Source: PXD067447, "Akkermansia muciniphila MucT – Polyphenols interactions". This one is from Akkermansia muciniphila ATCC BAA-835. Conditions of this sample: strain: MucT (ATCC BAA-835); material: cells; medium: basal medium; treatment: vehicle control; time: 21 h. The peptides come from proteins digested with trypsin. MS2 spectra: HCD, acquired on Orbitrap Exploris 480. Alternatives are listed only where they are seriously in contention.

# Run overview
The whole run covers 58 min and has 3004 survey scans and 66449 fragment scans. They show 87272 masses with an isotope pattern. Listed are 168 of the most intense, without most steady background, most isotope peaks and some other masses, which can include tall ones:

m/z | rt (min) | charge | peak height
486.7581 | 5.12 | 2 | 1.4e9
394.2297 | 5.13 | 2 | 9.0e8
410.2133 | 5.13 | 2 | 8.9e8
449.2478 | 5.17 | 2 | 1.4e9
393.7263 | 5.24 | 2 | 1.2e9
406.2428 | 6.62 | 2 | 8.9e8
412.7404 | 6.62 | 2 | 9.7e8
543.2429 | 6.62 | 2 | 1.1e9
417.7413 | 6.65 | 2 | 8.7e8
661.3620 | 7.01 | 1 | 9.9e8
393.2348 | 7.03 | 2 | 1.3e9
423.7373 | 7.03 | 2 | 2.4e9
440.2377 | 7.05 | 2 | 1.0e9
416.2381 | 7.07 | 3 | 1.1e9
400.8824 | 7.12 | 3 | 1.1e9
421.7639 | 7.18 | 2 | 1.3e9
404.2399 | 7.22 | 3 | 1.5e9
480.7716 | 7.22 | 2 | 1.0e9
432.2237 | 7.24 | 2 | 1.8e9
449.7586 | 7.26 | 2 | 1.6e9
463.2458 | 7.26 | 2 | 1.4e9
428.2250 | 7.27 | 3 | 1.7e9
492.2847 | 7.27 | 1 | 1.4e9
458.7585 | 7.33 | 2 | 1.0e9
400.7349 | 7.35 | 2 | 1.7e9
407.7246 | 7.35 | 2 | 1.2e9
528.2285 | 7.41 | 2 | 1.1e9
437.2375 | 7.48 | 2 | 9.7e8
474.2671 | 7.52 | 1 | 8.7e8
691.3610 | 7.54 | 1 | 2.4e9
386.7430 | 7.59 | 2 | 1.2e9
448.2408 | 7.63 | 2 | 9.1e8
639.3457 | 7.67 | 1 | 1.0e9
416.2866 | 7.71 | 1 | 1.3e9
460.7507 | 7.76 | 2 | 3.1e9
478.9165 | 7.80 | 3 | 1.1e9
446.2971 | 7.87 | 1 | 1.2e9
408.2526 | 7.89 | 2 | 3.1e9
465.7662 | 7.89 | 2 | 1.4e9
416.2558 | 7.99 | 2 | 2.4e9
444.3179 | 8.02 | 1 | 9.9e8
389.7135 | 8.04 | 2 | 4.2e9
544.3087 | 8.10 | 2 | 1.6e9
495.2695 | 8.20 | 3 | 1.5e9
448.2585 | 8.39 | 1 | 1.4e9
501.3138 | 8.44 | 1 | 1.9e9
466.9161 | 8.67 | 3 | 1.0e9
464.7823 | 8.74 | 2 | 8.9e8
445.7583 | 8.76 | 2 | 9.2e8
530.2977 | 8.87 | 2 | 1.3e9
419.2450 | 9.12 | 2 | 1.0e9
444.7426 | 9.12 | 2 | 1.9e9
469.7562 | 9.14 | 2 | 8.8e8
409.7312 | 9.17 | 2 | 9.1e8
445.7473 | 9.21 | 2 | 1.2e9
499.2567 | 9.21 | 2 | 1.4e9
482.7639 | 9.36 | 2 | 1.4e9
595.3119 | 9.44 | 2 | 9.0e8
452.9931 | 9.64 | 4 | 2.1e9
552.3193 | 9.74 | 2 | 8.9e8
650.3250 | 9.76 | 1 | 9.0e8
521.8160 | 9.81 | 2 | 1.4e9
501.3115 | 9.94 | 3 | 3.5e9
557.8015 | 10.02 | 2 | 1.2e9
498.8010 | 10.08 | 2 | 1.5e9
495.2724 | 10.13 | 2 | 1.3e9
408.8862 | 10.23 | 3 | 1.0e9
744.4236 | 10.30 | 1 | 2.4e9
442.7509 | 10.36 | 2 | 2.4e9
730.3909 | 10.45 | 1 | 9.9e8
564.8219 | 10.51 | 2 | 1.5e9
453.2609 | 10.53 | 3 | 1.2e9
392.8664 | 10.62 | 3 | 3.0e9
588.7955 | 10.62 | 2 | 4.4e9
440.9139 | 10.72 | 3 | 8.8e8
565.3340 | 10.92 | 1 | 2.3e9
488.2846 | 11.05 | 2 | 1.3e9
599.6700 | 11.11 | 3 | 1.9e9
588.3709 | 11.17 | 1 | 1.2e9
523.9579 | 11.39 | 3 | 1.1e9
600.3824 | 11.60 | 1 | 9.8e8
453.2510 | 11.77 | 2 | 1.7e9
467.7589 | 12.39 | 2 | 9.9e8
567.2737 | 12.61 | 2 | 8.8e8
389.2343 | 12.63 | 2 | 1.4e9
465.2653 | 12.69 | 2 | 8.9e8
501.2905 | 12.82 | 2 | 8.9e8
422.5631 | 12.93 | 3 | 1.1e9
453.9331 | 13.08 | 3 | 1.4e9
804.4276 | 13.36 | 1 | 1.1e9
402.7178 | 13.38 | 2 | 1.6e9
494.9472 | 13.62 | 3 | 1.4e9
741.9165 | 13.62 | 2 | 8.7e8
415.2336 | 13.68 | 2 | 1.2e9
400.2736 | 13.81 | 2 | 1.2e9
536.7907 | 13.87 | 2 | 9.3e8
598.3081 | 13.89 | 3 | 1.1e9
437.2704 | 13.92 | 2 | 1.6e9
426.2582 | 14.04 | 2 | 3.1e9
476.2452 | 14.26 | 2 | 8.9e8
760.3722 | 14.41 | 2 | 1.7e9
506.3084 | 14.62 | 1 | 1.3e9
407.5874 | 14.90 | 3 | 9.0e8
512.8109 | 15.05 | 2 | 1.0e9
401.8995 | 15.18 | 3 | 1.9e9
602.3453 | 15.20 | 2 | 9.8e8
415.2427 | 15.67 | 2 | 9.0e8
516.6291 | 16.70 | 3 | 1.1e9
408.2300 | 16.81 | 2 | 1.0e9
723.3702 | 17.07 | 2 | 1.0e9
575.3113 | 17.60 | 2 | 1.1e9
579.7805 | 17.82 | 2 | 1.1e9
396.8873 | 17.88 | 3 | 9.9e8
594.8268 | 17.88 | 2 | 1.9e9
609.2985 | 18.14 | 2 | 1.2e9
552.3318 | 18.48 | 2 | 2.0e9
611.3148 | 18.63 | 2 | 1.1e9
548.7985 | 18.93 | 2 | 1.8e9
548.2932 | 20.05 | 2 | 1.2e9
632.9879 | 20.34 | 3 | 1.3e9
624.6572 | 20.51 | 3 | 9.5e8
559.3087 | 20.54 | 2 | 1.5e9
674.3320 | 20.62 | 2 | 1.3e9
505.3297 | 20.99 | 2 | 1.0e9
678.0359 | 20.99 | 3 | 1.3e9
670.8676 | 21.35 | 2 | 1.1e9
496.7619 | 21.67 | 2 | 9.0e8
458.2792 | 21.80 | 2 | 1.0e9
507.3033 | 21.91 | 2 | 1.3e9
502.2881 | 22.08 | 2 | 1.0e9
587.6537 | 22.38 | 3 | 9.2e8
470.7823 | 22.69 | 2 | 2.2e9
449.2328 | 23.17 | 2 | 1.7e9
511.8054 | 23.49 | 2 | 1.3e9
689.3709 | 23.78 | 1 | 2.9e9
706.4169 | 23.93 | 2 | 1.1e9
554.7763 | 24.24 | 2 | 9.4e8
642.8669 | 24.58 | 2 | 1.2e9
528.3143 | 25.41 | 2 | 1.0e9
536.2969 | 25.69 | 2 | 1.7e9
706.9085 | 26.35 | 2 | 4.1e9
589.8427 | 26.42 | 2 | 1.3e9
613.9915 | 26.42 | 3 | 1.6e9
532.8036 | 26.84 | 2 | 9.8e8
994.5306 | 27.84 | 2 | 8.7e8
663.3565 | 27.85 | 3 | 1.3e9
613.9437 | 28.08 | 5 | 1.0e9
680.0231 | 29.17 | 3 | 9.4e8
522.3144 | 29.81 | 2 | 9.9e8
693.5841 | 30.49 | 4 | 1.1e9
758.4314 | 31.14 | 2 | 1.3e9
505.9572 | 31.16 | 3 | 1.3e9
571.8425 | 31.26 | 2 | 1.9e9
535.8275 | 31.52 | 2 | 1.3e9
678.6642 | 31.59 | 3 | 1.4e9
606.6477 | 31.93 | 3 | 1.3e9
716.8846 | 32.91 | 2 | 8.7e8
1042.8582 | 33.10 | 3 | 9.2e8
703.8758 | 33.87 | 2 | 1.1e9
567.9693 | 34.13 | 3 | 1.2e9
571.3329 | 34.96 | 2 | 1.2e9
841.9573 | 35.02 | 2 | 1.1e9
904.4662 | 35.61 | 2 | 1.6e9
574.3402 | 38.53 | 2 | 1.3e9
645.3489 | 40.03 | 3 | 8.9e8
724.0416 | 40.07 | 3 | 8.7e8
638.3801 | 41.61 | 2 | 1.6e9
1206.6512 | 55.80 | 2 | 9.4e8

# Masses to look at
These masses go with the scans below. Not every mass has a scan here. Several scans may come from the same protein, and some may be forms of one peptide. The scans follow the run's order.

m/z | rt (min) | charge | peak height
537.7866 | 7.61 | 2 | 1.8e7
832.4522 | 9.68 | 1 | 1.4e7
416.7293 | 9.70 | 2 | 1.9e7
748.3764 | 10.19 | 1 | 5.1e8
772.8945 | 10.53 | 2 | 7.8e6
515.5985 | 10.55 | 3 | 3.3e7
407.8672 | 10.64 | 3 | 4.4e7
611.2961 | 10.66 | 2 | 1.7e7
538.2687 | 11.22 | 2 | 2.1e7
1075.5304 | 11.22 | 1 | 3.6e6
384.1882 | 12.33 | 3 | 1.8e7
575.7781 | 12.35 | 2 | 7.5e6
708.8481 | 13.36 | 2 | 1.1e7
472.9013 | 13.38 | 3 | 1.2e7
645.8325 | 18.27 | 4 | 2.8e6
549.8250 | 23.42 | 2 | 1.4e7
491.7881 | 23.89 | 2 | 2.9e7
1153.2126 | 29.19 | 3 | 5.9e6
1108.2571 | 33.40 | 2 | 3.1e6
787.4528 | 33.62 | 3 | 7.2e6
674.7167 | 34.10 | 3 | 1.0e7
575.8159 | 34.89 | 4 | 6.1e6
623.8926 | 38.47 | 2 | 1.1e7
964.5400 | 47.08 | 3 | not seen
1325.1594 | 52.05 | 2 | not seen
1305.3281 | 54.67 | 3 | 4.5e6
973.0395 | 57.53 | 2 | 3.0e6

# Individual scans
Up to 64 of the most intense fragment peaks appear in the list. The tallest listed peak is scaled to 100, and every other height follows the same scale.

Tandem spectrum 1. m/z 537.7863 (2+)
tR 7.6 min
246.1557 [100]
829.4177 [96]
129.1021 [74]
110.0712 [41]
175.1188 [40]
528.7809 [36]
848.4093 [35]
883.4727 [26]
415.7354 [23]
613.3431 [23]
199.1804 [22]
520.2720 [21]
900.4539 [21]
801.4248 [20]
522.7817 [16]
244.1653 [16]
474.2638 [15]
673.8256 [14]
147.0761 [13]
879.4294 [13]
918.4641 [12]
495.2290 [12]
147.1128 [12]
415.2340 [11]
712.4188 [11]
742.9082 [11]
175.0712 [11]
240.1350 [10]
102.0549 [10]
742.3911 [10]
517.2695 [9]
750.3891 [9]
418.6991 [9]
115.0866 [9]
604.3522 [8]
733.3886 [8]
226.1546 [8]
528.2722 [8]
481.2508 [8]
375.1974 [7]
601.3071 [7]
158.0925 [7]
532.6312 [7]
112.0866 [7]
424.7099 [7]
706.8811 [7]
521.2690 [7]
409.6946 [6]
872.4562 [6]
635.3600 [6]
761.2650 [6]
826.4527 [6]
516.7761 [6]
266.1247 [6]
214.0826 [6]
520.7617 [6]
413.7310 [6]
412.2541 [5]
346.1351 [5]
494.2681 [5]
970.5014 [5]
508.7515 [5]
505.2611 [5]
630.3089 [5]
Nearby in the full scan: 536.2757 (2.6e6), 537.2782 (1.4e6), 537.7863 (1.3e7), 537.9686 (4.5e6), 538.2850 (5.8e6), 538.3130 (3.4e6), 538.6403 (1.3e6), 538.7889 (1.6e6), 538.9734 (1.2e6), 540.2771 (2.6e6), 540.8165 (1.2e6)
Peak annotations: 102.0549 = imm E, 112.0866 = imm R-NH3, 147.0761 = a2, 158.0925 = y1-NH3, 175.0712 = b2, 175.1188 = y1, 214.0826 = b3-H2O, 246.1557 = y2, 346.1351 = b4, 375.1974 = y3, 413.7310 = y7-NH3²⁺, 474.2638 = y4, 494.2681 = y9²⁺, 528.7809 = p-H2O²⁺, 601.3071 = b6, 613.3431 = y5-NH3, 712.4188 = y6-NH3, 801.4248 = a8, 826.4527 = y7-NH3, 829.4177 = b8, 872.4562 = a9, 883.4727 = y8-NH3, 900.4539 = b9, 970.5014 = y9-NH3
Suggested sequence: SSGNVRVEAR - 99%
Source protein: UDP-N-acetylglucosamine 1-carboxyvinyltransferase (murA, B2UNJ3)

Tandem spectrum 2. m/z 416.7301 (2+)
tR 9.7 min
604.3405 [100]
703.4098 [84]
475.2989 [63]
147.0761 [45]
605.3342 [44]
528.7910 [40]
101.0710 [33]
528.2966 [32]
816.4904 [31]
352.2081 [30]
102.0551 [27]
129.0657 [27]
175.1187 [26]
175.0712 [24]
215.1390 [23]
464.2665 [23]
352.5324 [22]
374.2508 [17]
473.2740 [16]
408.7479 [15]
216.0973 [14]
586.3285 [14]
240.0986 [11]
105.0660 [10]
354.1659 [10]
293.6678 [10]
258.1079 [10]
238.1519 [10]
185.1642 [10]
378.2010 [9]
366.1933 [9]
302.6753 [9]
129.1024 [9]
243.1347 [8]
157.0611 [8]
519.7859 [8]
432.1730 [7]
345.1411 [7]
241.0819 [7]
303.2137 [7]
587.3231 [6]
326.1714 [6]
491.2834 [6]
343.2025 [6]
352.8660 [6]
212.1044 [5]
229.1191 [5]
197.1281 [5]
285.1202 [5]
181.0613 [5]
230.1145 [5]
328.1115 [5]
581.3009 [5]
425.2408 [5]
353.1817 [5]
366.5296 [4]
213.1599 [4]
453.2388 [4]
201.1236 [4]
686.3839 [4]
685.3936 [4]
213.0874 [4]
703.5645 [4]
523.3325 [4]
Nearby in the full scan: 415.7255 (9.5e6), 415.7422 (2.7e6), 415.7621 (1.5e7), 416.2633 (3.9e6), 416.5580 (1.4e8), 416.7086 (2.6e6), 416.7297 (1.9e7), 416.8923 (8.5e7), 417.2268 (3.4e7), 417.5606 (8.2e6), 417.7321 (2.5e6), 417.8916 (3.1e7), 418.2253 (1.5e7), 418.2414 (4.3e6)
Peak annotations: 101.0710 = a2, 129.0657 = b2, 129.1024 = y1-H2O, 378.2010 = y4, 473.2740 = y5-H2O, 491.2834 = y5, 581.3009 = b7-H2O, 587.3231 = y6-H2O, 605.3342 = y6, 686.3839 = y7-H2O
Suggested sequence: GAVNISGSK - 90%
Source protein: UDP-N-acetylglucosamine 1-carboxyvinyltransferase (murA, B2UNJ3)
Further peaks fit a co-eluting peptide: SSQEIVETAKR (3+, m/z 416.56): 175.0712 = b2, 175.1187 = y1, 303.2137 = y2, 374.2508 = y3, 432.1730 = b4, 475.2989 = y4, 604.3405 = y5, 703.4098 = y6, 816.4904 = y7

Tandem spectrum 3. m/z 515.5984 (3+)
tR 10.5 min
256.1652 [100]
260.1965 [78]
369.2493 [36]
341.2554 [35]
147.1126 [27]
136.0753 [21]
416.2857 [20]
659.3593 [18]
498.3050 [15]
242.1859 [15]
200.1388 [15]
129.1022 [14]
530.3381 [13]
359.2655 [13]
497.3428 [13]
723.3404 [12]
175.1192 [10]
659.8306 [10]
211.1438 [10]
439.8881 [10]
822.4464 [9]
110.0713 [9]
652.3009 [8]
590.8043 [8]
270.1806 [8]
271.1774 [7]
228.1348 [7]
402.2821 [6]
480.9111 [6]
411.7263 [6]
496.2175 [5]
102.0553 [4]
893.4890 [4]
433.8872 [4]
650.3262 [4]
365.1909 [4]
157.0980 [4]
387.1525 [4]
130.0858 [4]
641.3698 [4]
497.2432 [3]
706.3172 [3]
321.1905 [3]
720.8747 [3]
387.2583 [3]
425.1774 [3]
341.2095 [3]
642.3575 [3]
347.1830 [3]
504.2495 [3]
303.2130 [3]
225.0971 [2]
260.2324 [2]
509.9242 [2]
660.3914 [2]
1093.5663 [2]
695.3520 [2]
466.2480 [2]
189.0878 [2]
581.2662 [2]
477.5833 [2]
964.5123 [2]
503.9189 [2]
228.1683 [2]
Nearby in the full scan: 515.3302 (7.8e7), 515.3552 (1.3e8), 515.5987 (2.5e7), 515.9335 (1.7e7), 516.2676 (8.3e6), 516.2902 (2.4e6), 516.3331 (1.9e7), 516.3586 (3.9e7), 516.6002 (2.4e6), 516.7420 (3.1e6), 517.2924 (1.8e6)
Peak annotations: 102.0553 = imm E, 110.0713 = imm H, 129.1022 = y1-H2O, 130.0858 = y1-NH3, 136.0753 = imm Y, 147.1126 = y1, 200.1388 = a2, 228.1348 = b2, 303.2130 = y2, 321.1905 = y5-H2O²⁺, 347.1830 = b3-H2O, 365.1909 = b3, 402.2821 = y3, 411.7263 = y6²⁺, 425.1774 = internal-HSEA, 439.8881 = y11³⁺, 477.5833 = y12³⁺, 509.9242 = p-NH3³⁺, 530.3381 = y4, 581.2662 = b5, 590.8043 = y10²⁺, 641.3698 = y5-H2O, 642.3575 = y5-NH3, 650.3262 = y11-H2O²⁺, 652.3009 = b6, 706.3172 = b7-NH3, 723.3404 = b7, 822.4464 = y6, 893.4890 = y7, 964.5123 = y8, 1093.5663 = y9
Suggested sequence: NLHSEAAYEQVRK - 99%
Source protein: UDP-N-acetylglucosamine 1-carboxyvinyltransferase (murA, B2UNJ3)

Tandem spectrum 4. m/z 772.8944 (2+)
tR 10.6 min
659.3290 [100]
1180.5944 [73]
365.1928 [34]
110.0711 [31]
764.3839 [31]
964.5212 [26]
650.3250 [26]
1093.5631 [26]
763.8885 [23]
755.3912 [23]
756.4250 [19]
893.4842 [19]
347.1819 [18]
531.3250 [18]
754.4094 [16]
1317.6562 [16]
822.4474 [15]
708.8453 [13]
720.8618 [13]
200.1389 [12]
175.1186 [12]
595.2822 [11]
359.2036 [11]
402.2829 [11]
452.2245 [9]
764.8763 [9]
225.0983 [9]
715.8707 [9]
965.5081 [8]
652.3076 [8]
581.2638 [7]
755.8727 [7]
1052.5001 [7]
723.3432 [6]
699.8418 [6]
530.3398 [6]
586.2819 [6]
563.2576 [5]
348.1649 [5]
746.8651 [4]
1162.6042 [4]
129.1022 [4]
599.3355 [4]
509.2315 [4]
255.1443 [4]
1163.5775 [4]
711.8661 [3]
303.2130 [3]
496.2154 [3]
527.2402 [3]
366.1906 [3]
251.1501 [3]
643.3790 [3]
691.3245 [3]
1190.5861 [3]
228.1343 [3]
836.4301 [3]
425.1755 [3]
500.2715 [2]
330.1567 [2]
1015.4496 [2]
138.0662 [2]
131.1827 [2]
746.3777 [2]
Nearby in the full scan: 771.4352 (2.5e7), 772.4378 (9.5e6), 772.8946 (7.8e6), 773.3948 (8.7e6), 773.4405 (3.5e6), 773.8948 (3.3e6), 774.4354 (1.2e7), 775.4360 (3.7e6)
The same neutral mass as scan 3, at another charge and at about the same time. The peaks in common include scan 3's b7, y2, y3, y4, y6, y7, y8 and y9.
Peak annotations: 110.0711 = imm H, 129.1022 = y1-H2O, 200.1389 = a2, 225.0983 = internal-HS, 228.1343 = b2, 251.1501 = internal-LH, 303.2130 = y2, 347.1819 = b3-H2O, 348.1649 = b3-NH3, 365.1928 = b3, 402.2829 = y3, 425.1755 = internal-HSEA, 452.2245 = b4, 530.3398 = y4, 563.2576 = b5-H2O, 581.2638 = b5, 650.3250 = y11-H2O²⁺, 652.3076 = b6, 659.3290 = y11²⁺, 691.3245 = b12-NH3²⁺, 699.8418 = b12²⁺, 715.8707 = y12²⁺, 723.3432 = b7, 763.8885 = p-H2O²⁺, 764.3839 = p-NH3²⁺, 822.4474 = y6, 893.4842 = y7, 964.5212 = y8, 1015.4496 = b9, 1093.5631 = y9, 1163.5775 = y10-NH3, 1180.5944 = y10, 1317.6562 = y11
Suggested sequence: NLHSEAAYEQVRK - 99%
Source protein: UDP-N-acetylglucosamine 1-carboxyvinyltransferase (murA, B2UNJ3)

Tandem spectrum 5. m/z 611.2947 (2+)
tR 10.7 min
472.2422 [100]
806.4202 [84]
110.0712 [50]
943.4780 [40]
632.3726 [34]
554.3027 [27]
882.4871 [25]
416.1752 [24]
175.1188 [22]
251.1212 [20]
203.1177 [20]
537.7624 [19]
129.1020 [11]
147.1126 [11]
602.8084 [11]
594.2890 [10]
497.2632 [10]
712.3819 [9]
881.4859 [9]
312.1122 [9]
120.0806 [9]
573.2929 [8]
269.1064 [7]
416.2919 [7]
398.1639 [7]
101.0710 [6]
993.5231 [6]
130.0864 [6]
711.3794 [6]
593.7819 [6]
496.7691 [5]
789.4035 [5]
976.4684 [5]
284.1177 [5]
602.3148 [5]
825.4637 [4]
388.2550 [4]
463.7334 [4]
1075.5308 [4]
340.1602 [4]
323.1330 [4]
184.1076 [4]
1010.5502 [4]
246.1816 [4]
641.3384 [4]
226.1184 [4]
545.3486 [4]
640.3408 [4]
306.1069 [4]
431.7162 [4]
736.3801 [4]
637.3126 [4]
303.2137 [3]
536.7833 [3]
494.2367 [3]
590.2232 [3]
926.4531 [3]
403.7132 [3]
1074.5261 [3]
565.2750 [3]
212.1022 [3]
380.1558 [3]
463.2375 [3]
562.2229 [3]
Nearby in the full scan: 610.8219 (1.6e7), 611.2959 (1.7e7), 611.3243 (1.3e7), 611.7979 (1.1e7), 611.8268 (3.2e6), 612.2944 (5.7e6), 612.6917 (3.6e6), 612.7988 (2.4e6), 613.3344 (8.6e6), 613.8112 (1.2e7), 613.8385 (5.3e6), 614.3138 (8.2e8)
Peak annotations: 110.0712 = imm H, 120.0806 = imm F, 175.1188 = y1, 251.1212 = a2, 269.1064 = internal-MH, 284.1177 = internal-HC(+71.04)-CO, 303.2137 = y2, 312.1122 = internal-HC(+71.04), 398.1639 = b3-H2O, 403.7132 = y6²⁺, 416.1752 = b3, 463.2375 = y7-H2O²⁺, 463.7334 = y7-NH3²⁺, 472.2422 = y7²⁺, 537.7624 = y8²⁺, 562.2229 = a4, 590.2232 = b4, 632.3726 = y5, 806.4202 = y6, 926.4531 = y7-NH3, 943.4780 = y7, 1074.5261 = y8
Suggested sequence: FMHC(+71.04)SELKR - 90%
Source protein: UDP-N-acetylglucosamine 1-carboxyvinyltransferase (murA, B2UNJ3)

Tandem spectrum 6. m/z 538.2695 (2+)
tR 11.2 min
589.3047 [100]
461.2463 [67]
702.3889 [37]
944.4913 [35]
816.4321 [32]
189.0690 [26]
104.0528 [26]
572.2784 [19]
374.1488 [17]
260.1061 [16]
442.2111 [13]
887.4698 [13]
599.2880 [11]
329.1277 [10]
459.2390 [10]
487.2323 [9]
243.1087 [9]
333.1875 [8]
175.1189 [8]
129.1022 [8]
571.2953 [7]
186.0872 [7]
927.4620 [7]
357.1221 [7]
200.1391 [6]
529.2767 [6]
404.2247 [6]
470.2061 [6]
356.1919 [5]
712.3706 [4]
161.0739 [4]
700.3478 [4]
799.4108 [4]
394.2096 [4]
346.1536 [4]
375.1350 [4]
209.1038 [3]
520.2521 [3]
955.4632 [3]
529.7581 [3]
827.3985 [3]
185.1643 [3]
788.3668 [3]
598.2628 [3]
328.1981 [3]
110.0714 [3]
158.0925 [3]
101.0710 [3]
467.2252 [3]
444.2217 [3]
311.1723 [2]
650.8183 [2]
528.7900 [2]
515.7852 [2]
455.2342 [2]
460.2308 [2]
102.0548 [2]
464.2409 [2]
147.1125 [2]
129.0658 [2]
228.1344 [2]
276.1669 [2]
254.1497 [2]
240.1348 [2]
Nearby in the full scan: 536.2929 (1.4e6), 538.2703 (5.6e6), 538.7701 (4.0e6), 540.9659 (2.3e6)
Peak annotations: 101.0710 = imm Q, 104.0528 = imm M, 129.0658 = internal-GA, 158.0925 = y1-NH3, 161.0739 = a2, 175.1189 = y1, 186.0872 = internal-AN, 189.0690 = b2, 200.1391 = internal-NI-CO, 228.1344 = internal-NI, 243.1087 = internal-GAN, 260.1061 = b3, 276.1669 = y2, 333.1875 = y3, 346.1536 = a4, 356.1919 = internal-NIQ, 357.1221 = b4-NH3, 374.1488 = b4, 404.2247 = y4, 444.2217 = y5-NH3, 459.2390 = a5, 461.2463 = y5, 470.2061 = b5-NH3, 487.2323 = b5, 529.7581 = p-NH3²⁺, 571.2953 = y6-H2O, 572.2784 = y6-NH3, 589.3047 = y6, 598.2628 = b6-NH3, 702.3889 = y7, 799.4108 = y8-NH3, 816.4321 = y8, 887.4698 = y9, 927.4620 = y10-NH3, 944.4913 = y10
Suggested sequence: MGANIQGAGTR - 99%
Source protein: UDP-N-acetylglucosamine 1-carboxyvinyltransferase (murA, B2UNJ3)

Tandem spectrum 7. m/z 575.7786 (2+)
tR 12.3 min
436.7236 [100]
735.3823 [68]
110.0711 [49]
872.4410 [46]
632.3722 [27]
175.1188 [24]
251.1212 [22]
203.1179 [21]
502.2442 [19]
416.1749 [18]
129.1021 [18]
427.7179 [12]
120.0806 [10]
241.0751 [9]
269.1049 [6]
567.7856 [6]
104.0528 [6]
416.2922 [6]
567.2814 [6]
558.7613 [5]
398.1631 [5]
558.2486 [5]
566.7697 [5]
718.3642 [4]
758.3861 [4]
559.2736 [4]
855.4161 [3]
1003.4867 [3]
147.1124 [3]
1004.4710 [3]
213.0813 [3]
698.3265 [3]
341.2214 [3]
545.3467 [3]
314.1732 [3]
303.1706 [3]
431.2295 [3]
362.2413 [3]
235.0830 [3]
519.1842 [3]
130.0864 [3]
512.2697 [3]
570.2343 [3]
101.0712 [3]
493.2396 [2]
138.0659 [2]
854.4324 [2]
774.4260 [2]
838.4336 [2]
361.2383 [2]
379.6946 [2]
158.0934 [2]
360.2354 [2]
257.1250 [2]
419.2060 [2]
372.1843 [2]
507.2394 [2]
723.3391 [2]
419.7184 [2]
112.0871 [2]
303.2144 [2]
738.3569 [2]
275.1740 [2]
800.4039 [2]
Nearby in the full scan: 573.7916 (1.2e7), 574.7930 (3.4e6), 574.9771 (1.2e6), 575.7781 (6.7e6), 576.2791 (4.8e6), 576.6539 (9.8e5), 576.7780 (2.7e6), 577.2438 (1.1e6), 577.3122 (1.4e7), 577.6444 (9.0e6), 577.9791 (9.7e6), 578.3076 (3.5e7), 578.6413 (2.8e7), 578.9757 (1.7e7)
Compared with scan 5, the neutral mass is about 71.03 Da lighter. Shared peaks include that scan's b3, y1, y2 and y5. Shifted by that mass, divided by the ion's charge: scan 5's b4 to 519.1842, y6 to 735.3823, y7 to 872.4410, y7²⁺ to 436.7236, y8 to 1003.4867.
Peak annotations: 104.0528 = imm M, 110.0711 = imm H, 112.0871 = imm R-NH3, 120.0806 = imm F, 158.0934 = y1-NH3, 175.1188 = y1, 213.0813 = internal-HC-CO, 241.0751 = internal-HC, 251.1212 = a2, 269.1049 = internal-MH, 303.2144 = y2, 398.1631 = b3-H2O, 416.1749 = b3, 427.7179 = y7-H2O²⁺, 436.7236 = y7²⁺, 493.2396 = y8-H2O²⁺, 502.2442 = y8²⁺, 519.1842 = b4, 566.7697 = p-H2O²⁺, 632.3722 = y5, 735.3823 = y6, 854.4324 = y7-H2O, 855.4161 = y7-NH3, 872.4410 = y7, 1003.4867 = y8
Suggested sequence: FMHCSELKR - 99%
Source protein: UDP-N-acetylglucosamine 1-carboxyvinyltransferase (murA, B2UNJ3)

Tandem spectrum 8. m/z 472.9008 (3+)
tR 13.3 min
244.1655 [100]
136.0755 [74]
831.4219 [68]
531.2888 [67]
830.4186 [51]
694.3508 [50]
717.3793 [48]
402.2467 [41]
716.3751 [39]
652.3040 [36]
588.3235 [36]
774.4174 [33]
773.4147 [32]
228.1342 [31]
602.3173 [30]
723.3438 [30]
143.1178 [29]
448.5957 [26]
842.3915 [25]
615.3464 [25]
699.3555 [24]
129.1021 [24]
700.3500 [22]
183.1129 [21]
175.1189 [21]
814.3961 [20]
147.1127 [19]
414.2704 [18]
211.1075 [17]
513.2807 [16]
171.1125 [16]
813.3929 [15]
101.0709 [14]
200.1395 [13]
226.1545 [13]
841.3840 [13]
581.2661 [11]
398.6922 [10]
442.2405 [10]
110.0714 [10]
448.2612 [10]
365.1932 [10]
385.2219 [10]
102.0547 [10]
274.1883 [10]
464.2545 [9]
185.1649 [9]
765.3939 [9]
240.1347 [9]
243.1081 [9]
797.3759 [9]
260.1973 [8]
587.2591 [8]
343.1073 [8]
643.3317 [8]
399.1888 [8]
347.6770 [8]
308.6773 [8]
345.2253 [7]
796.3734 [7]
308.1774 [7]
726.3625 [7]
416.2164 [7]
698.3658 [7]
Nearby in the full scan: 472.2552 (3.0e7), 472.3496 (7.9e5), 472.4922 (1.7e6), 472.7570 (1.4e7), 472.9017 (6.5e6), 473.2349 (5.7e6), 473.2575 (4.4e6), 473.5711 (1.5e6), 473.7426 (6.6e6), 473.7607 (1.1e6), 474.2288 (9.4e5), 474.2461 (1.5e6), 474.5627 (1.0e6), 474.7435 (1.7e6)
Against scan 3, the neutral mass is about 128.09 Da lighter. The peaks in common include that scan's b2, b3, b5, b6 and b7. Shifted by that mass, divided by the ion's charge: scan 3's y2 to 175.1189 (y1 here), y3 to 274.1883 (y2 here), y4 to 402.2467 (y3 here), y6 to 694.3508 (y5 here), y6²⁺ to 347.6770 (y5²⁺ here).
Peak annotations: 101.0709 = imm Q, 102.0547 = imm E, 110.0714 = imm H, 136.0755 = imm Y, 175.1189 = y1, 200.1395 = a2, 211.1075 = b2-NH3, 228.1342 = b2, 274.1883 = y2, 347.6770 = y5²⁺, 365.1932 = b3, 385.2219 = y3-NH3, 402.2467 = y3, 513.2807 = y4-H2O, 531.2888 = y4, 581.2661 = b5, 652.3040 = b6, 694.3508 = y5, 723.3438 = b7, 765.3939 = y6
Suggested sequence: NLHSEAAYEQVR - 99%
Source protein: UDP-N-acetylglucosamine 1-carboxyvinyltransferase (murA, B2UNJ3)

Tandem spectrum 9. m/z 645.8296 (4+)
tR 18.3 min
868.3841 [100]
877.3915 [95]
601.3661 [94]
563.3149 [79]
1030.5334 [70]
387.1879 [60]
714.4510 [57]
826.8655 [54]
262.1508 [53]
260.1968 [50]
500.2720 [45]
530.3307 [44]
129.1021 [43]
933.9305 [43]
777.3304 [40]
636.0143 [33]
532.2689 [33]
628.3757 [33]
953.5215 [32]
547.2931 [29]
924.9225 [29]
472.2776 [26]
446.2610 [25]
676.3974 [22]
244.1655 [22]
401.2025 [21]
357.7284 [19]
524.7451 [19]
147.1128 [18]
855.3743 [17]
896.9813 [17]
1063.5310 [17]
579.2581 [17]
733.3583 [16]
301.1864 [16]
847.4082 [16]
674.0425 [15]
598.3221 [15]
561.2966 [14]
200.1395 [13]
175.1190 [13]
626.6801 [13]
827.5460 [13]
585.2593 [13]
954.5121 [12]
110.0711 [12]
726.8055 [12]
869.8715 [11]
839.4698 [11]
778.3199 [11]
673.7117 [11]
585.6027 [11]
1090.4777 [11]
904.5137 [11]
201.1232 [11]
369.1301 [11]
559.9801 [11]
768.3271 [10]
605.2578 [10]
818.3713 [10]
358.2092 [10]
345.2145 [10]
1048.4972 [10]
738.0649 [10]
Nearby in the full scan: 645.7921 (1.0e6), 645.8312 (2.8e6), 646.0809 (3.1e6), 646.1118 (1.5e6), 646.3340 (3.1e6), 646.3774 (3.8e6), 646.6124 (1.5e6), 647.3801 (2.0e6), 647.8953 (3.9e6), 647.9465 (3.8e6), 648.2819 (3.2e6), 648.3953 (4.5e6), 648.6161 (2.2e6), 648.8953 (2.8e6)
Peak annotations: 110.0711 = imm H, 129.1021 = y1-H2O, 147.1128 = y1, 201.1232 = internal-TV, 244.1655 = y2, 301.1864 = y6²⁺, 345.2145 = y3, 357.7284 = y7²⁺, 358.2092 = internal-AGKT, 369.1301 = b3, 530.3307 = y5, 585.2593 = b15³⁺, 601.3661 = y6, 605.2578 = b5, 714.4510 = y7, 726.8055 = b12²⁺, 738.0649 = y20³⁺, 768.3271 = b13-H2O²⁺, 777.3304 = b13²⁺, 826.8655 = b14²⁺, 868.3841 = b15-H2O²⁺, 877.3915 = b15²⁺, 924.9225 = b16-H2O²⁺, 933.9305 = b16²⁺
Suggested sequence: C(+71.04)GHHVEFNERGDTVTIIAGKTPK - 70%; else other - 30%
Source protein: UDP-N-acetylglucosamine 1-carboxyvinyltransferase (murA, B2UNJ3), if the peptide is right

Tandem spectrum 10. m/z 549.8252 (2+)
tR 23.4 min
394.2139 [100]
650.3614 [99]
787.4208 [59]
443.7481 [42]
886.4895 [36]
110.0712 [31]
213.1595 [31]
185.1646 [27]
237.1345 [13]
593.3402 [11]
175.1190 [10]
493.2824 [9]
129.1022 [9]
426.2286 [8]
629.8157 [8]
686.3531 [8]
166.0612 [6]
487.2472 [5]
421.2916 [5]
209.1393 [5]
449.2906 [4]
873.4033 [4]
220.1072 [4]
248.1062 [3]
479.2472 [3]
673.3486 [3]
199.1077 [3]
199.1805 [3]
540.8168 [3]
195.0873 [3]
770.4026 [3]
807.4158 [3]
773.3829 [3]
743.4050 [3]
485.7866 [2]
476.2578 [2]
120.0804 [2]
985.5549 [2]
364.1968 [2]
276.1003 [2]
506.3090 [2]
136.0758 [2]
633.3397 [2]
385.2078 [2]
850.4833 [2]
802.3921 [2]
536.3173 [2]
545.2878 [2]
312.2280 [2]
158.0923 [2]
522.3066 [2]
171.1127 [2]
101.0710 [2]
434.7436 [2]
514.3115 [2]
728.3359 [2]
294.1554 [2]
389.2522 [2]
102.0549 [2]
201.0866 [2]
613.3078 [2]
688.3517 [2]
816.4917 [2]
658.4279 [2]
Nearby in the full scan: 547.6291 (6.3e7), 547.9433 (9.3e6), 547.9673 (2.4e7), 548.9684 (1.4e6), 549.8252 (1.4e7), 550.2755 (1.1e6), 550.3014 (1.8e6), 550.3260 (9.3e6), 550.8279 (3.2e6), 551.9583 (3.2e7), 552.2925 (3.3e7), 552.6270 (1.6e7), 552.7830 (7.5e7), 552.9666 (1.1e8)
Peak annotations: 110.0712 = imm H, 120.0804 = imm F, 158.0923 = y1-NH3, 175.1190 = y1, 185.1646 = a2, 195.0873 = internal-HG, 209.1393 = internal-VH-CO, 213.1595 = b2, 237.1345 = internal-VH, 294.1554 = internal-VHG, 312.2280 = b3, 385.2078 = y7-H2O²⁺, 389.2522 = y3, 394.2139 = y7²⁺, 421.2916 = a4, 434.7436 = y8-H2O²⁺, 443.7481 = y8²⁺, 449.2906 = b4, 493.2824 = y9²⁺, 506.3090 = b5, 536.3173 = y4, 540.8168 = p-H2O²⁺, 593.3402 = y5, 633.3397 = y6-NH3, 650.3614 = y6, 787.4208 = y7, 886.4895 = y8, 985.5549 = y9
Suggested sequence: LVVHGGFTLR - 99%
Source protein: UDP-N-acetylglucosamine 1-carboxyvinyltransferase (murA, B2UNJ3)

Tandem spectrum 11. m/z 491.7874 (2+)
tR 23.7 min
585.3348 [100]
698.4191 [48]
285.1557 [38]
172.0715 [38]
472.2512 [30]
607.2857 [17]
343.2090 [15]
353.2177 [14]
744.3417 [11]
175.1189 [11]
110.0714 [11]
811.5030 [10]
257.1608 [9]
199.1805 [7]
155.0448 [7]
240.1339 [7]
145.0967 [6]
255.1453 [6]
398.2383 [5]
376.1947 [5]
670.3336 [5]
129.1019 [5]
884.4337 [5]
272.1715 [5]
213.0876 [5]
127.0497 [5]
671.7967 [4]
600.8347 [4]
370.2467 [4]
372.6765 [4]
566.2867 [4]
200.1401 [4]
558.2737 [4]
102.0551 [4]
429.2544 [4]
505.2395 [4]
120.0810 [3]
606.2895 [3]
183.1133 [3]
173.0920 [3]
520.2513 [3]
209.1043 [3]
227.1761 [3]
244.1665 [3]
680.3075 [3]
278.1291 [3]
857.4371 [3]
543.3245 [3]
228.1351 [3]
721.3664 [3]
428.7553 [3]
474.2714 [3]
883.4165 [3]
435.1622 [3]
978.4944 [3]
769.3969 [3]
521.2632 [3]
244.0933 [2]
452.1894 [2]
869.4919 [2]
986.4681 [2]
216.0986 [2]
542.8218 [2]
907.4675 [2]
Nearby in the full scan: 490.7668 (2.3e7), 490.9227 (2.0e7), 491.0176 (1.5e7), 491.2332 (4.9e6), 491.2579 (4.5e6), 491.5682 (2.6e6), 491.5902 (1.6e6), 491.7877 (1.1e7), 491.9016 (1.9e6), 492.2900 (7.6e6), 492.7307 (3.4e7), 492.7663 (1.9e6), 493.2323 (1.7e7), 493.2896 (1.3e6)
Peak annotations: 102.0551 = imm E, 155.0448 = b2-NH3, 172.0715 = b2, 175.1189 = y1, 199.1805 = internal-LI-CO, 227.1761 = internal-LI, 255.1453 = y2-NH3, 257.1608 = a3, 272.1715 = y2, 285.1557 = b3, 343.2090 = y3, 370.2467 = a4, 398.2383 = b4, 472.2512 = y4, 585.3348 = y5, 698.4191 = y6, 811.5030 = y7
Suggested sequence: GNLIIEAPR - 99%
Source protein: UDP-N-acetylglucosamine 1-carboxyvinyltransferase (murA, B2UNJ3)
Further peaks fit a co-eluting peptide: INEEELHSLECR (3+, m/z 491.23): 228.1351 = b2, 278.1291 = y2, 520.2513 = y4, 607.2857 = y5, 744.3417 = y6, 986.4681 = y8

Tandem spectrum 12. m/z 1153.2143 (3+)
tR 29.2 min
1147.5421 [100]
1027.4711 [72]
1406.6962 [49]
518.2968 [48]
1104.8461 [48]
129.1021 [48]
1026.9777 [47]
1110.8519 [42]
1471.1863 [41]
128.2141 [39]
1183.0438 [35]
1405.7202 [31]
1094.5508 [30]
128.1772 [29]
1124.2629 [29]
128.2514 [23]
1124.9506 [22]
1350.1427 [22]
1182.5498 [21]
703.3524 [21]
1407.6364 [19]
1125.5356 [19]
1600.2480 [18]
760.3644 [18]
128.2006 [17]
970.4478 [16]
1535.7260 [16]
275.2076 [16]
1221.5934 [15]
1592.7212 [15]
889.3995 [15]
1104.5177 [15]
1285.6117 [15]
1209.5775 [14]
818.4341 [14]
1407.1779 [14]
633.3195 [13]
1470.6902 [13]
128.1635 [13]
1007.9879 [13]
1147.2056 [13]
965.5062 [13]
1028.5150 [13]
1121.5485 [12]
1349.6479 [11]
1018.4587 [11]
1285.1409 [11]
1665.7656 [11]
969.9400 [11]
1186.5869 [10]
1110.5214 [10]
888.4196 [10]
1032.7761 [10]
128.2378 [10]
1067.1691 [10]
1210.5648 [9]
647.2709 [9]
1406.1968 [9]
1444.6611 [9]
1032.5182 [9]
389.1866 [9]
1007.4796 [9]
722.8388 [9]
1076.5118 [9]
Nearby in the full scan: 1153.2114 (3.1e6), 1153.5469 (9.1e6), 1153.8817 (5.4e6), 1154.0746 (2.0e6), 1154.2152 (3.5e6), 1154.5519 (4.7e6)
Peak annotations: no ion series assigned
Suggested sequence: no confident match

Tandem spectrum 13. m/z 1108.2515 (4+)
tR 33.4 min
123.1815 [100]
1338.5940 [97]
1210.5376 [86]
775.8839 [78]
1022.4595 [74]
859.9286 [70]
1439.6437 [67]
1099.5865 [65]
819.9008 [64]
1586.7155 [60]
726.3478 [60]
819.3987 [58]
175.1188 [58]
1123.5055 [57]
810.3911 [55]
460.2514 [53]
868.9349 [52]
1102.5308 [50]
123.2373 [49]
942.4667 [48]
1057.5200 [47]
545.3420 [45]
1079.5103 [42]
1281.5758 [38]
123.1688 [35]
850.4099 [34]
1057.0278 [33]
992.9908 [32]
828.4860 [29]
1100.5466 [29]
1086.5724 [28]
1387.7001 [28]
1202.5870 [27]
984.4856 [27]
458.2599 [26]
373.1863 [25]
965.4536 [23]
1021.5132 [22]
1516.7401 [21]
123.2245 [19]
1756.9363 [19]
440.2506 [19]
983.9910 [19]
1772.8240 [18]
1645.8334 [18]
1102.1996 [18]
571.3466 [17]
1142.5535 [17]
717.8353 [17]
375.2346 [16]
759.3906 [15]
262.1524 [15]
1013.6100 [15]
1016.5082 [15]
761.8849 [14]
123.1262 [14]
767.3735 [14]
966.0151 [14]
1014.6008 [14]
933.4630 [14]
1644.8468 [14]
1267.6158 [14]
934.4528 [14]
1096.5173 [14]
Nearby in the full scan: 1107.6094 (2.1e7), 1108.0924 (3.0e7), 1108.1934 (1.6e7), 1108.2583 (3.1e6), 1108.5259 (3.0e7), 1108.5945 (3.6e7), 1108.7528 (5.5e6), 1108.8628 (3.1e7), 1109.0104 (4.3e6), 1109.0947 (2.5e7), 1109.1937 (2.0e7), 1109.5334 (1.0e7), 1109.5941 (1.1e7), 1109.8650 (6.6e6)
Peak annotations: no ion series assigned
Suggested sequence: none found
Several fragments fit a peptide of similar m/z: IAEAEHEKGNPFQVSVFTGASTGDSCDGILSR (3+, m/z 1108.19): 175.1188 = y1, 262.1524 = y2, 375.2346 = y3, 545.3420 = y5, 850.4099 = y8, 1022.4595 = y10, 1079.5103 = b10, 1123.5055 = y11, 1210.5376 = y12, 1281.5758 = y13, 1338.5940 = y14, 1439.6437 = y15, 1586.7155 = y16

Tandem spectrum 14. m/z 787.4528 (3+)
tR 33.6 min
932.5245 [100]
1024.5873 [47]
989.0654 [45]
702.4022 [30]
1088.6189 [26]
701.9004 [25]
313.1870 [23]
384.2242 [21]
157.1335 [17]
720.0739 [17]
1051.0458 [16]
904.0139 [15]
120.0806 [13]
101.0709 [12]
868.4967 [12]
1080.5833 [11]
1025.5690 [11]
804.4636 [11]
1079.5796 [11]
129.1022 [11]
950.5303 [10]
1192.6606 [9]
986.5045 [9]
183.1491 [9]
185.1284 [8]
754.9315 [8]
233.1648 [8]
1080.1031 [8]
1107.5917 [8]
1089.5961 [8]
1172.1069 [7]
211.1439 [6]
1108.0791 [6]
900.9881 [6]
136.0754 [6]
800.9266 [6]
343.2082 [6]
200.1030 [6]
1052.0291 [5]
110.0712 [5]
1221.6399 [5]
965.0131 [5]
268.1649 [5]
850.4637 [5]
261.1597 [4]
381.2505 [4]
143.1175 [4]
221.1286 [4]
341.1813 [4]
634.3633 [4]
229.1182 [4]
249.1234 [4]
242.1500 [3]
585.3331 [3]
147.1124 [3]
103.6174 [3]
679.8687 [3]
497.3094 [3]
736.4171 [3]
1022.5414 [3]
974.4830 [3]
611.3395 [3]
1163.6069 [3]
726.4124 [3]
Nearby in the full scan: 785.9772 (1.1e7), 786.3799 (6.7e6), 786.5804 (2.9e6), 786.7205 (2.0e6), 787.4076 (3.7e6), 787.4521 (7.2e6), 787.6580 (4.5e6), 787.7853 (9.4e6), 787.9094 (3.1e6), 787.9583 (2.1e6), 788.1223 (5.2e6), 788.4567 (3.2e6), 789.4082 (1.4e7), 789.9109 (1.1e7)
Peak annotations: 101.0709 = imm Q, 157.1335 = a2, 185.1284 = b2, 200.1030 = internal-QA, 242.1500 = internal-IQ, 313.1870 = b3, 343.2082 = y3, 384.2242 = b4, 497.3094 = b5, 585.3331 = y5, 634.3633 = y11²⁺, 754.9315 = y13²⁺, 804.4636 = y14²⁺, 868.4967 = y15²⁺, 904.0139 = y16²⁺, 932.5245 = y17²⁺, 989.0654 = y18²⁺, 1024.5873 = y19²⁺, 1080.1031 = y20-NH3²⁺, 1088.6189 = y20²⁺
Suggested sequence: AIQALGAQVQIERGNLIIEAPR - 99%
Source protein: UDP-N-acetylglucosamine 1-carboxyvinyltransferase (murA, B2UNJ3)
Further peaks fit a co-eluting peptide: GLPILEGVELNKYK (2+, m/z 786.95): 147.1124 = y1, 268.1649 = b3, 381.2505 = b4, 950.5303 = y8, 1079.5796 = y9, 1192.6606 = y10

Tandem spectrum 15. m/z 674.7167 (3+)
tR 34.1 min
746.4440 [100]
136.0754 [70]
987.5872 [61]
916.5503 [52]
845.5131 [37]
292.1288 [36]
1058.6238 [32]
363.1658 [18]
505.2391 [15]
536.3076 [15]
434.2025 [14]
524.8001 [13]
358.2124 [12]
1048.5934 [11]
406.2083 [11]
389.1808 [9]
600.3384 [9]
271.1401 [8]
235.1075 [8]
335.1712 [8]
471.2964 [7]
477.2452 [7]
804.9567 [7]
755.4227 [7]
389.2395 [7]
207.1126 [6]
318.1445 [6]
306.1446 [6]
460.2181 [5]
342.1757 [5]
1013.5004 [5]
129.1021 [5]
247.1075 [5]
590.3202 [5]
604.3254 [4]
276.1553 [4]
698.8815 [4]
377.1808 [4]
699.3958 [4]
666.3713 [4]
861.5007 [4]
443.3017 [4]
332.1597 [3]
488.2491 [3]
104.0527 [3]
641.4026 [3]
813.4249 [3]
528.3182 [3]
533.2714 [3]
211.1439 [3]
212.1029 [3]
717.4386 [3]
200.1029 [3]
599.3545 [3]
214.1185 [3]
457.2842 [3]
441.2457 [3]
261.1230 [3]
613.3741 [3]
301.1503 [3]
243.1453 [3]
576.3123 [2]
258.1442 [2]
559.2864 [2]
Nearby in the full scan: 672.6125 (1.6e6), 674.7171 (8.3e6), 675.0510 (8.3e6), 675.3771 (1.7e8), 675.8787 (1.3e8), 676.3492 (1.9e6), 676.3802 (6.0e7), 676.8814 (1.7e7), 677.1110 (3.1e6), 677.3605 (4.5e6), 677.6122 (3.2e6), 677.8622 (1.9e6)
Peak annotations: 212.1029 = b3-H2O, 301.1503 = b4, 698.8815 = y13²⁺, 755.4227 = y14²⁺, 804.9567 = y15²⁺, 813.4249 = y7, 861.5007 = y16²⁺, 1013.5004 = y9
Suggested sequence: ASAALVLAALKAEGTTEIHR - 90%
Source protein: UDP-N-acetylglucosamine 1-carboxyvinyltransferase (murA, B2UNJ3)
Further peaks fit a co-eluting peptide: GAYAAAVPIFIEK (2+, m/z 675.38): 276.1553 = y2, 292.1288 = b3, 363.1658 = b4, 389.2395 = y3, 434.2025 = b5, 505.2391 = b6, 536.3076 = y4, 746.4440 = y6, 845.5131 = y7, 916.5503 = y8, 987.5872 = y9, 1058.6238 = y10

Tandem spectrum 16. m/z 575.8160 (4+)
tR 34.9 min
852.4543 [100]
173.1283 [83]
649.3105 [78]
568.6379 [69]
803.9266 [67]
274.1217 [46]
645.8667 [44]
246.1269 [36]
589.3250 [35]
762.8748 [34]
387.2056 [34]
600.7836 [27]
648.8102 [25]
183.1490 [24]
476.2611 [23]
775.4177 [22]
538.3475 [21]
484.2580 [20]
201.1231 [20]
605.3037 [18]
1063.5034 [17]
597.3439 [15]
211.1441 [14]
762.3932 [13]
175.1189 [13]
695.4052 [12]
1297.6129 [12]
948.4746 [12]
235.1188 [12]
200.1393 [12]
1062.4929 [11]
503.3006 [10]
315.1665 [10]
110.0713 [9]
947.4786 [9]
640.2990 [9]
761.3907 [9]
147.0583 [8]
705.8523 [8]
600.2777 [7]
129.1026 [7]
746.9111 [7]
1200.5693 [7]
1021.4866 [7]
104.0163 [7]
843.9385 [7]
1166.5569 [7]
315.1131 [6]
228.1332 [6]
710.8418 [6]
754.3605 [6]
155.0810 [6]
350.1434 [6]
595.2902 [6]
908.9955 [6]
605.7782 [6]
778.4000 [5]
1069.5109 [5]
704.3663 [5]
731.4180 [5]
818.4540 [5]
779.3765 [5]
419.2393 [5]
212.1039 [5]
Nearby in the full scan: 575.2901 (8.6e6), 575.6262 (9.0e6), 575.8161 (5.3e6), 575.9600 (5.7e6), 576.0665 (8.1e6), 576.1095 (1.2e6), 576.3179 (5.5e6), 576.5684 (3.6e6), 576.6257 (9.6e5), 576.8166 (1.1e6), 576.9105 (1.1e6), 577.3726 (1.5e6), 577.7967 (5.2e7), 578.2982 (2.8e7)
Peak annotations: 110.0713 = imm H, 147.0583 = a1, 155.0810 = internal-PG, 175.1189 = y1, 183.1490 = internal-IP-CO, 211.1441 = internal-IP, 212.1039 = internal-PGG, 246.1269 = a2, 274.1217 = b2, 315.1131 = internal-PGGC, 387.2056 = b3, 484.2580 = b4, 503.3006 = y8²⁺, 538.3475 = y4, 568.6379 = y16³⁺, 589.3250 = y10²⁺, 597.3439 = b5, 645.8667 = y11²⁺, 695.4052 = y12²⁺, 746.9111 = y13²⁺, 775.4177 = y14²⁺, 803.9266 = y15²⁺, 843.9385 = y16-NH3²⁺, 852.4543 = y16²⁺, 908.9955 = y17²⁺
Suggested sequence: C(+71.04)VIPLPGGCVIGDRPVDLHIR - 70%; else other - 30%
Source protein: UDP-N-acetylglucosamine 1-carboxyvinyltransferase (murA, B2UNJ3), if the peptide is right

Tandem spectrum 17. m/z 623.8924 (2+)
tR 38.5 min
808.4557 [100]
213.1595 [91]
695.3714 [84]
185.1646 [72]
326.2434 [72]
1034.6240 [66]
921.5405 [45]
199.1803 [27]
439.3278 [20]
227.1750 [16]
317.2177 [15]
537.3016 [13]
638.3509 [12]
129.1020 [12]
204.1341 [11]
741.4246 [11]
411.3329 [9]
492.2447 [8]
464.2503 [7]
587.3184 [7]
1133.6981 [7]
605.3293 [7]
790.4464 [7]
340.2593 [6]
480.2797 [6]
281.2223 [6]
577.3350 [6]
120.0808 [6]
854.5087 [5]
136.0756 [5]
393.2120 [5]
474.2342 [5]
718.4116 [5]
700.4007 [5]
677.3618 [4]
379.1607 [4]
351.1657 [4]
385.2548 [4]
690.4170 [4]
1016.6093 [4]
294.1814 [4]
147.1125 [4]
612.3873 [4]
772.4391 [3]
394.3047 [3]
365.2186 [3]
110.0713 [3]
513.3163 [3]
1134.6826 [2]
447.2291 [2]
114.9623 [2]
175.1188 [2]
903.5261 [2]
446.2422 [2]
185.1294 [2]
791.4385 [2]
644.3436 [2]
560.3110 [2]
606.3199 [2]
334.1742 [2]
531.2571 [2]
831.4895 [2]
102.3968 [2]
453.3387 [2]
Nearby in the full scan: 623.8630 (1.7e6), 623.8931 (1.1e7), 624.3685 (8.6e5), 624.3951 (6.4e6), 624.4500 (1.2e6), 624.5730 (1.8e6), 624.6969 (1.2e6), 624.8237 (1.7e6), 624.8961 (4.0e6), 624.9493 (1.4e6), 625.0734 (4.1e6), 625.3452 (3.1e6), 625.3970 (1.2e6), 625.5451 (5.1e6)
Peak annotations: 129.1020 = y1-H2O, 136.0756 = imm Y, 147.1125 = y1, 185.1646 = a2, 199.1803 = internal-LI-CO, 204.1341 = y2, 213.1595 = b2, 227.1750 = internal-LI, 317.2177 = y3, 326.2434 = b3, 334.1742 = internal-GYL, 340.2593 = internal-LIL, 379.1607 = internal-GTGY, 411.3329 = a4, 439.3278 = b4, 480.2797 = y4, 537.3016 = y5, 638.3509 = y6, 677.3618 = y7-H2O, 695.3714 = y7, 790.4464 = y8-H2O, 808.4557 = y8, 903.5261 = y9-H2O, 921.5405 = y9, 1016.6093 = y10-H2O, 1034.6240 = y10, 1133.6981 = y11
Suggested sequence: IVLILGTGYLGK - 95%; else VILILGTGYLGK - 5%
Source protein: NAD-dependent epimerase/dehydratase (Amuc_0069, B2ULC5)

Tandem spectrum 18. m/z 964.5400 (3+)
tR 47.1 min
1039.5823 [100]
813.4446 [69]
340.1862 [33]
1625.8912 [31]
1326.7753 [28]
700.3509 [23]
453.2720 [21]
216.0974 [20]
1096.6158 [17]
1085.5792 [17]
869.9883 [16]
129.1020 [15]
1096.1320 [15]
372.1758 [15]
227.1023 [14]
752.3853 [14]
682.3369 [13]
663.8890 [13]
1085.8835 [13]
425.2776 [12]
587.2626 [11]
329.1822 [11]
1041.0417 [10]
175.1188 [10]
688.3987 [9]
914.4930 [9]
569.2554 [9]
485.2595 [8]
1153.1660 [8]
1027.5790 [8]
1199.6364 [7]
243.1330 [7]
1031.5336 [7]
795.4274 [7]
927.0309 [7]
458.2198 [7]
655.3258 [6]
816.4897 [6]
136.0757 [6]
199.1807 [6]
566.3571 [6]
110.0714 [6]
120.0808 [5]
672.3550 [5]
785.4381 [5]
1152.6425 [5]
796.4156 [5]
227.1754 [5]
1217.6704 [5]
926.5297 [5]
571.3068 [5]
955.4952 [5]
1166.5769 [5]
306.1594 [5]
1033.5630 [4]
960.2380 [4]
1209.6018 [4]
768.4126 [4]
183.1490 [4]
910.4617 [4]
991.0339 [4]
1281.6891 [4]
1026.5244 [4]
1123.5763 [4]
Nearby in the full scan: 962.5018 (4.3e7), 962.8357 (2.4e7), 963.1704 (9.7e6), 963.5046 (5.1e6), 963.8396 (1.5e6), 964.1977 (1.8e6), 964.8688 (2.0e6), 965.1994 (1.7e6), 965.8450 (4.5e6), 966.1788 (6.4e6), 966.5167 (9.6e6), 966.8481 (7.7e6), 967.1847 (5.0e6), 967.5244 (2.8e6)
Peak annotations: 175.1188 = y1, 199.1807 = internal-LL-CO, 216.0974 = b2, 227.1023 = internal-PE, 227.1754 = internal-LL, 243.1330 = internal-LE, 329.1822 = b3, 340.1862 = internal-LPE, 372.1758 = internal-LEE, 453.2720 = internal-ELLP, 458.2198 = b4, 485.2595 = internal-LEEL, 569.2554 = b5-H2O, 587.2626 = b5, 663.8890 = y12²⁺, 672.3550 = a6, 682.3369 = b6-H2O, 688.3987 = y6, 700.3509 = b6, 785.4381 = a7, 795.4274 = b7-H2O, 796.4156 = b7-NH3, 813.4446 = b7, 816.4897 = y7, 869.9883 = y16²⁺, 926.5297 = y17²⁺, 927.0309 = y17²⁺ iso1, 991.0339 = y18²⁺, 1039.5823 = y19²⁺, 1096.1320 = y20²⁺, 1152.6425 = y21²⁺, 1281.6891 = y23²⁺, 1326.7753 = y12, 1625.8912 = y15
Suggested sequence: SQLEELLPELLPSDPTQAIKGTELIR isolated at M+1 - 90%

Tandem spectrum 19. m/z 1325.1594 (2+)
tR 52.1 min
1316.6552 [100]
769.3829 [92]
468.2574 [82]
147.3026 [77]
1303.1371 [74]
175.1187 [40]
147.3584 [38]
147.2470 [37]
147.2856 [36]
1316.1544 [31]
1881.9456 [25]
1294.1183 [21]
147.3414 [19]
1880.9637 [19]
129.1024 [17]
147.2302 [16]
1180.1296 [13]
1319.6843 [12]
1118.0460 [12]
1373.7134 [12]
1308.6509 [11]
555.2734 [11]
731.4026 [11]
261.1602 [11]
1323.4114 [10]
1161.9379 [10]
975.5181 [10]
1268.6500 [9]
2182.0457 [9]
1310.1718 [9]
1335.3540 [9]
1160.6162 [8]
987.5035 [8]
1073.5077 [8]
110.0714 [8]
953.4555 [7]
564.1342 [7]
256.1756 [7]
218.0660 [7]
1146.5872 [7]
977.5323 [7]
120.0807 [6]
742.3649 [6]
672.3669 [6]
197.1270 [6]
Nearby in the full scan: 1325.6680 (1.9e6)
Peak annotations: 120.0807 = imm F, 175.1187 = y1, 197.1270 = internal-VP, 256.1756 = b2, 468.2574 = b4, 731.4026 = y7, 769.3829 = b7, 1160.6162 = y11, 1316.1544 = p-H2O²⁺, 1316.6552 = p-NH3²⁺, 1880.9637 = y17, 2182.0457 = y20
Suggested sequence: RVPDVSDTNFMVQIMGQLGASVER - 90%
Source protein: UDP-N-acetylglucosamine 1-carboxyvinyltransferase (murA, B2UNJ3)

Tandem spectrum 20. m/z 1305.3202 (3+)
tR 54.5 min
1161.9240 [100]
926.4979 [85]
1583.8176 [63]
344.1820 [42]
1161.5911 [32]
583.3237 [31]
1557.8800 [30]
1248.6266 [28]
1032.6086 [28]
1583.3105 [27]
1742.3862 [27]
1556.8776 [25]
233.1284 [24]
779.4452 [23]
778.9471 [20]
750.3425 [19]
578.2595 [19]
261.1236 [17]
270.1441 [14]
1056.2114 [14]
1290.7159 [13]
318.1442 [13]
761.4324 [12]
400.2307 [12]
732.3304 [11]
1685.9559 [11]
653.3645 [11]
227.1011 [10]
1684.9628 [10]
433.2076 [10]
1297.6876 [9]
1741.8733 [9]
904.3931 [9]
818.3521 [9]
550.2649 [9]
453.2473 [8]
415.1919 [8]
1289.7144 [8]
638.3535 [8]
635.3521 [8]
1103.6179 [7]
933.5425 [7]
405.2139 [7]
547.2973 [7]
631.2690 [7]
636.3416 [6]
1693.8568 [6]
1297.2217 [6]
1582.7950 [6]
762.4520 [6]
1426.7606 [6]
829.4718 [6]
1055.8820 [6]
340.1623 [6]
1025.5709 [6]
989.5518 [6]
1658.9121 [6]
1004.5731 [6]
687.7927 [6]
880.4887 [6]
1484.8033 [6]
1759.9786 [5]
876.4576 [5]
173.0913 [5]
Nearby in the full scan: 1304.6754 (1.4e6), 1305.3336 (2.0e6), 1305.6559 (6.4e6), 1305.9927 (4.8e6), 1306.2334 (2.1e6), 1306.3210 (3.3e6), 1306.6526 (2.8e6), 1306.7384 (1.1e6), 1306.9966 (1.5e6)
Peak annotations: 173.0913 = b2, 270.1441 = b3, 400.2307 = y3, 405.2139 = a4, 415.1919 = b4-H2O, 433.2076 = b4, 547.2973 = y4, 732.3304 = b7-H2O, 750.3425 = b7, 761.4324 = y6, 778.9471 = y14²⁺, 779.4452 = y14²⁺ iso1, 829.4718 = y15²⁺, 876.4576 = y7, 1103.6179 = y9, 1289.7144 = y11, 1556.8776 = y14, 1557.8800 = y14 iso1, 1582.7950 = y29²⁺
Suggested sequence: TAPYPGYPTDMQAQMTALFATTPGISVVKDTIFPQR - 90%
Source protein: UDP-N-acetylglucosamine 1-carboxyvinyltransferase (murA, B2UNJ3)

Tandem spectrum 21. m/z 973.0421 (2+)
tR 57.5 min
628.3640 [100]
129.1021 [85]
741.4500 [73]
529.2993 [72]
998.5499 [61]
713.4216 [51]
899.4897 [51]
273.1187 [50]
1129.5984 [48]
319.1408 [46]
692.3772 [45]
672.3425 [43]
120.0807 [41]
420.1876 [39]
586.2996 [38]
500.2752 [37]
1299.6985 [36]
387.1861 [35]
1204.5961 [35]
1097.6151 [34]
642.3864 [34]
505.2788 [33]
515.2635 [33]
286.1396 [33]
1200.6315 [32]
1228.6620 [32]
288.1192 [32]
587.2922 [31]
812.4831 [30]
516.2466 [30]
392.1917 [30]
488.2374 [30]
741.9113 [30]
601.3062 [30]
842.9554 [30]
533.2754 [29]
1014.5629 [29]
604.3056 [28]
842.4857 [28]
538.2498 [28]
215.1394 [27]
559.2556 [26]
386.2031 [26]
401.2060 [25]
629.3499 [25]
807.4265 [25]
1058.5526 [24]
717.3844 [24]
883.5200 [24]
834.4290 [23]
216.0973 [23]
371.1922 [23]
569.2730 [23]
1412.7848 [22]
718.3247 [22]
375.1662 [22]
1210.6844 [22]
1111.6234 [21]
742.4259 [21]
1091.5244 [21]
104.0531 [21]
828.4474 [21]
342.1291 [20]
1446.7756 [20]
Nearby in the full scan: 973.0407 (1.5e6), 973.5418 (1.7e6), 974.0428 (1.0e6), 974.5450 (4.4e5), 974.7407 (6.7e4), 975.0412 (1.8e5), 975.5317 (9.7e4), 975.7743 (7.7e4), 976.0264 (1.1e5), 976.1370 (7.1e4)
Peak annotations: 104.0531 = imm M, 129.1021 = y1-H2O, 215.1394 = b2, 401.2060 = b4, 500.2752 = b5, 828.4474 = b8, 834.4290 = y8, 883.5200 = y9-CH4SO, 998.5499 = b10, 1111.6234 = b11
Suggested sequence: ITDAVITNGLLAM(+15.99)VDAAIK - 40%; else other - 60%

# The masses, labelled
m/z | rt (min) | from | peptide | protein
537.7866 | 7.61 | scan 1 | SSGNVRVEAR | murA
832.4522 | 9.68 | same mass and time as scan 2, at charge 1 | GAVNISGSK | murA
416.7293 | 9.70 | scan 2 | GAVNISGSK | murA
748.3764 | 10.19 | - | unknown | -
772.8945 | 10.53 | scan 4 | NLHSEAAYEQVRK | murA
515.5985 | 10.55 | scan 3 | NLHSEAAYEQVRK | murA
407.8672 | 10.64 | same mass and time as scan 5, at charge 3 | FMHC(+71.04)SELKR | murA
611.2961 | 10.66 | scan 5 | FMHC(+71.04)SELKR | murA
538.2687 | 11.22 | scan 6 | MGANIQGAGTR | murA
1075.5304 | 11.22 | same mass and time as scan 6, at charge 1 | MGANIQGAGTR | murA
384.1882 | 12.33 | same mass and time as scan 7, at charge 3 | FMHCSELKR | murA
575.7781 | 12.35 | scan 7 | FMHCSELKR | murA
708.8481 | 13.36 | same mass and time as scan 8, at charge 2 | NLHSEAAYEQVR | murA
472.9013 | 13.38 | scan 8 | NLHSEAAYEQVR | murA
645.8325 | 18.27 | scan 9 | C(+71.04)GHHVEFNERGDTVTIIAGKTPK (uncertain) | murA, if the peptide is right
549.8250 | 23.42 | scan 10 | LVVHGGFTLR | murA
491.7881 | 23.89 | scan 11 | GNLIIEAPR | murA
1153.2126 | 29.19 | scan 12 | unknown | -
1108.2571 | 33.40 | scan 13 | unknown | -
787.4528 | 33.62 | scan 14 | AIQALGAQVQIERGNLIIEAPR | murA
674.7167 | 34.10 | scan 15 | ASAALVLAALKAEGTTEIHR | murA
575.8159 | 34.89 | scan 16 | C(+71.04)VIPLPGGCVIGDRPVDLHIR (uncertain) | murA, if the peptide is right
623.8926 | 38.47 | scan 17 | IVLILGTGYLGK | NAD-dependent epimerase/dehydratase (B2ULC5)
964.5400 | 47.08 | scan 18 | SQLEELLPELLPSDPTQAIKGTELIR isolated at M+1 | -
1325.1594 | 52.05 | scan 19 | RVPDVSDTNFMVQIMGQLGASVER | murA
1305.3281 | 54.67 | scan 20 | TAPYPGYPTDMQAQMTALFATTPGISVVKDTIFPQR | murA
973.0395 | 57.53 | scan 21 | ITDAVITNGLLAM(+15.99)VDAAIK (only a guess) | -

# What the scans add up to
- Scans 1, 2, 3, 4, 5, 6, 7, 8, 10, 11, 14, 15, 19 and 20: 12 peptides of UDP-N-acetylglucosamine 1-carboxyvinyltransferase (murA, B2UNJ3). These scans cover residues 4-22, 43-89, 128-149, 204-214, 300-344 and 376-395 of its 425 residues. Scans 9 and 16 may belong here too.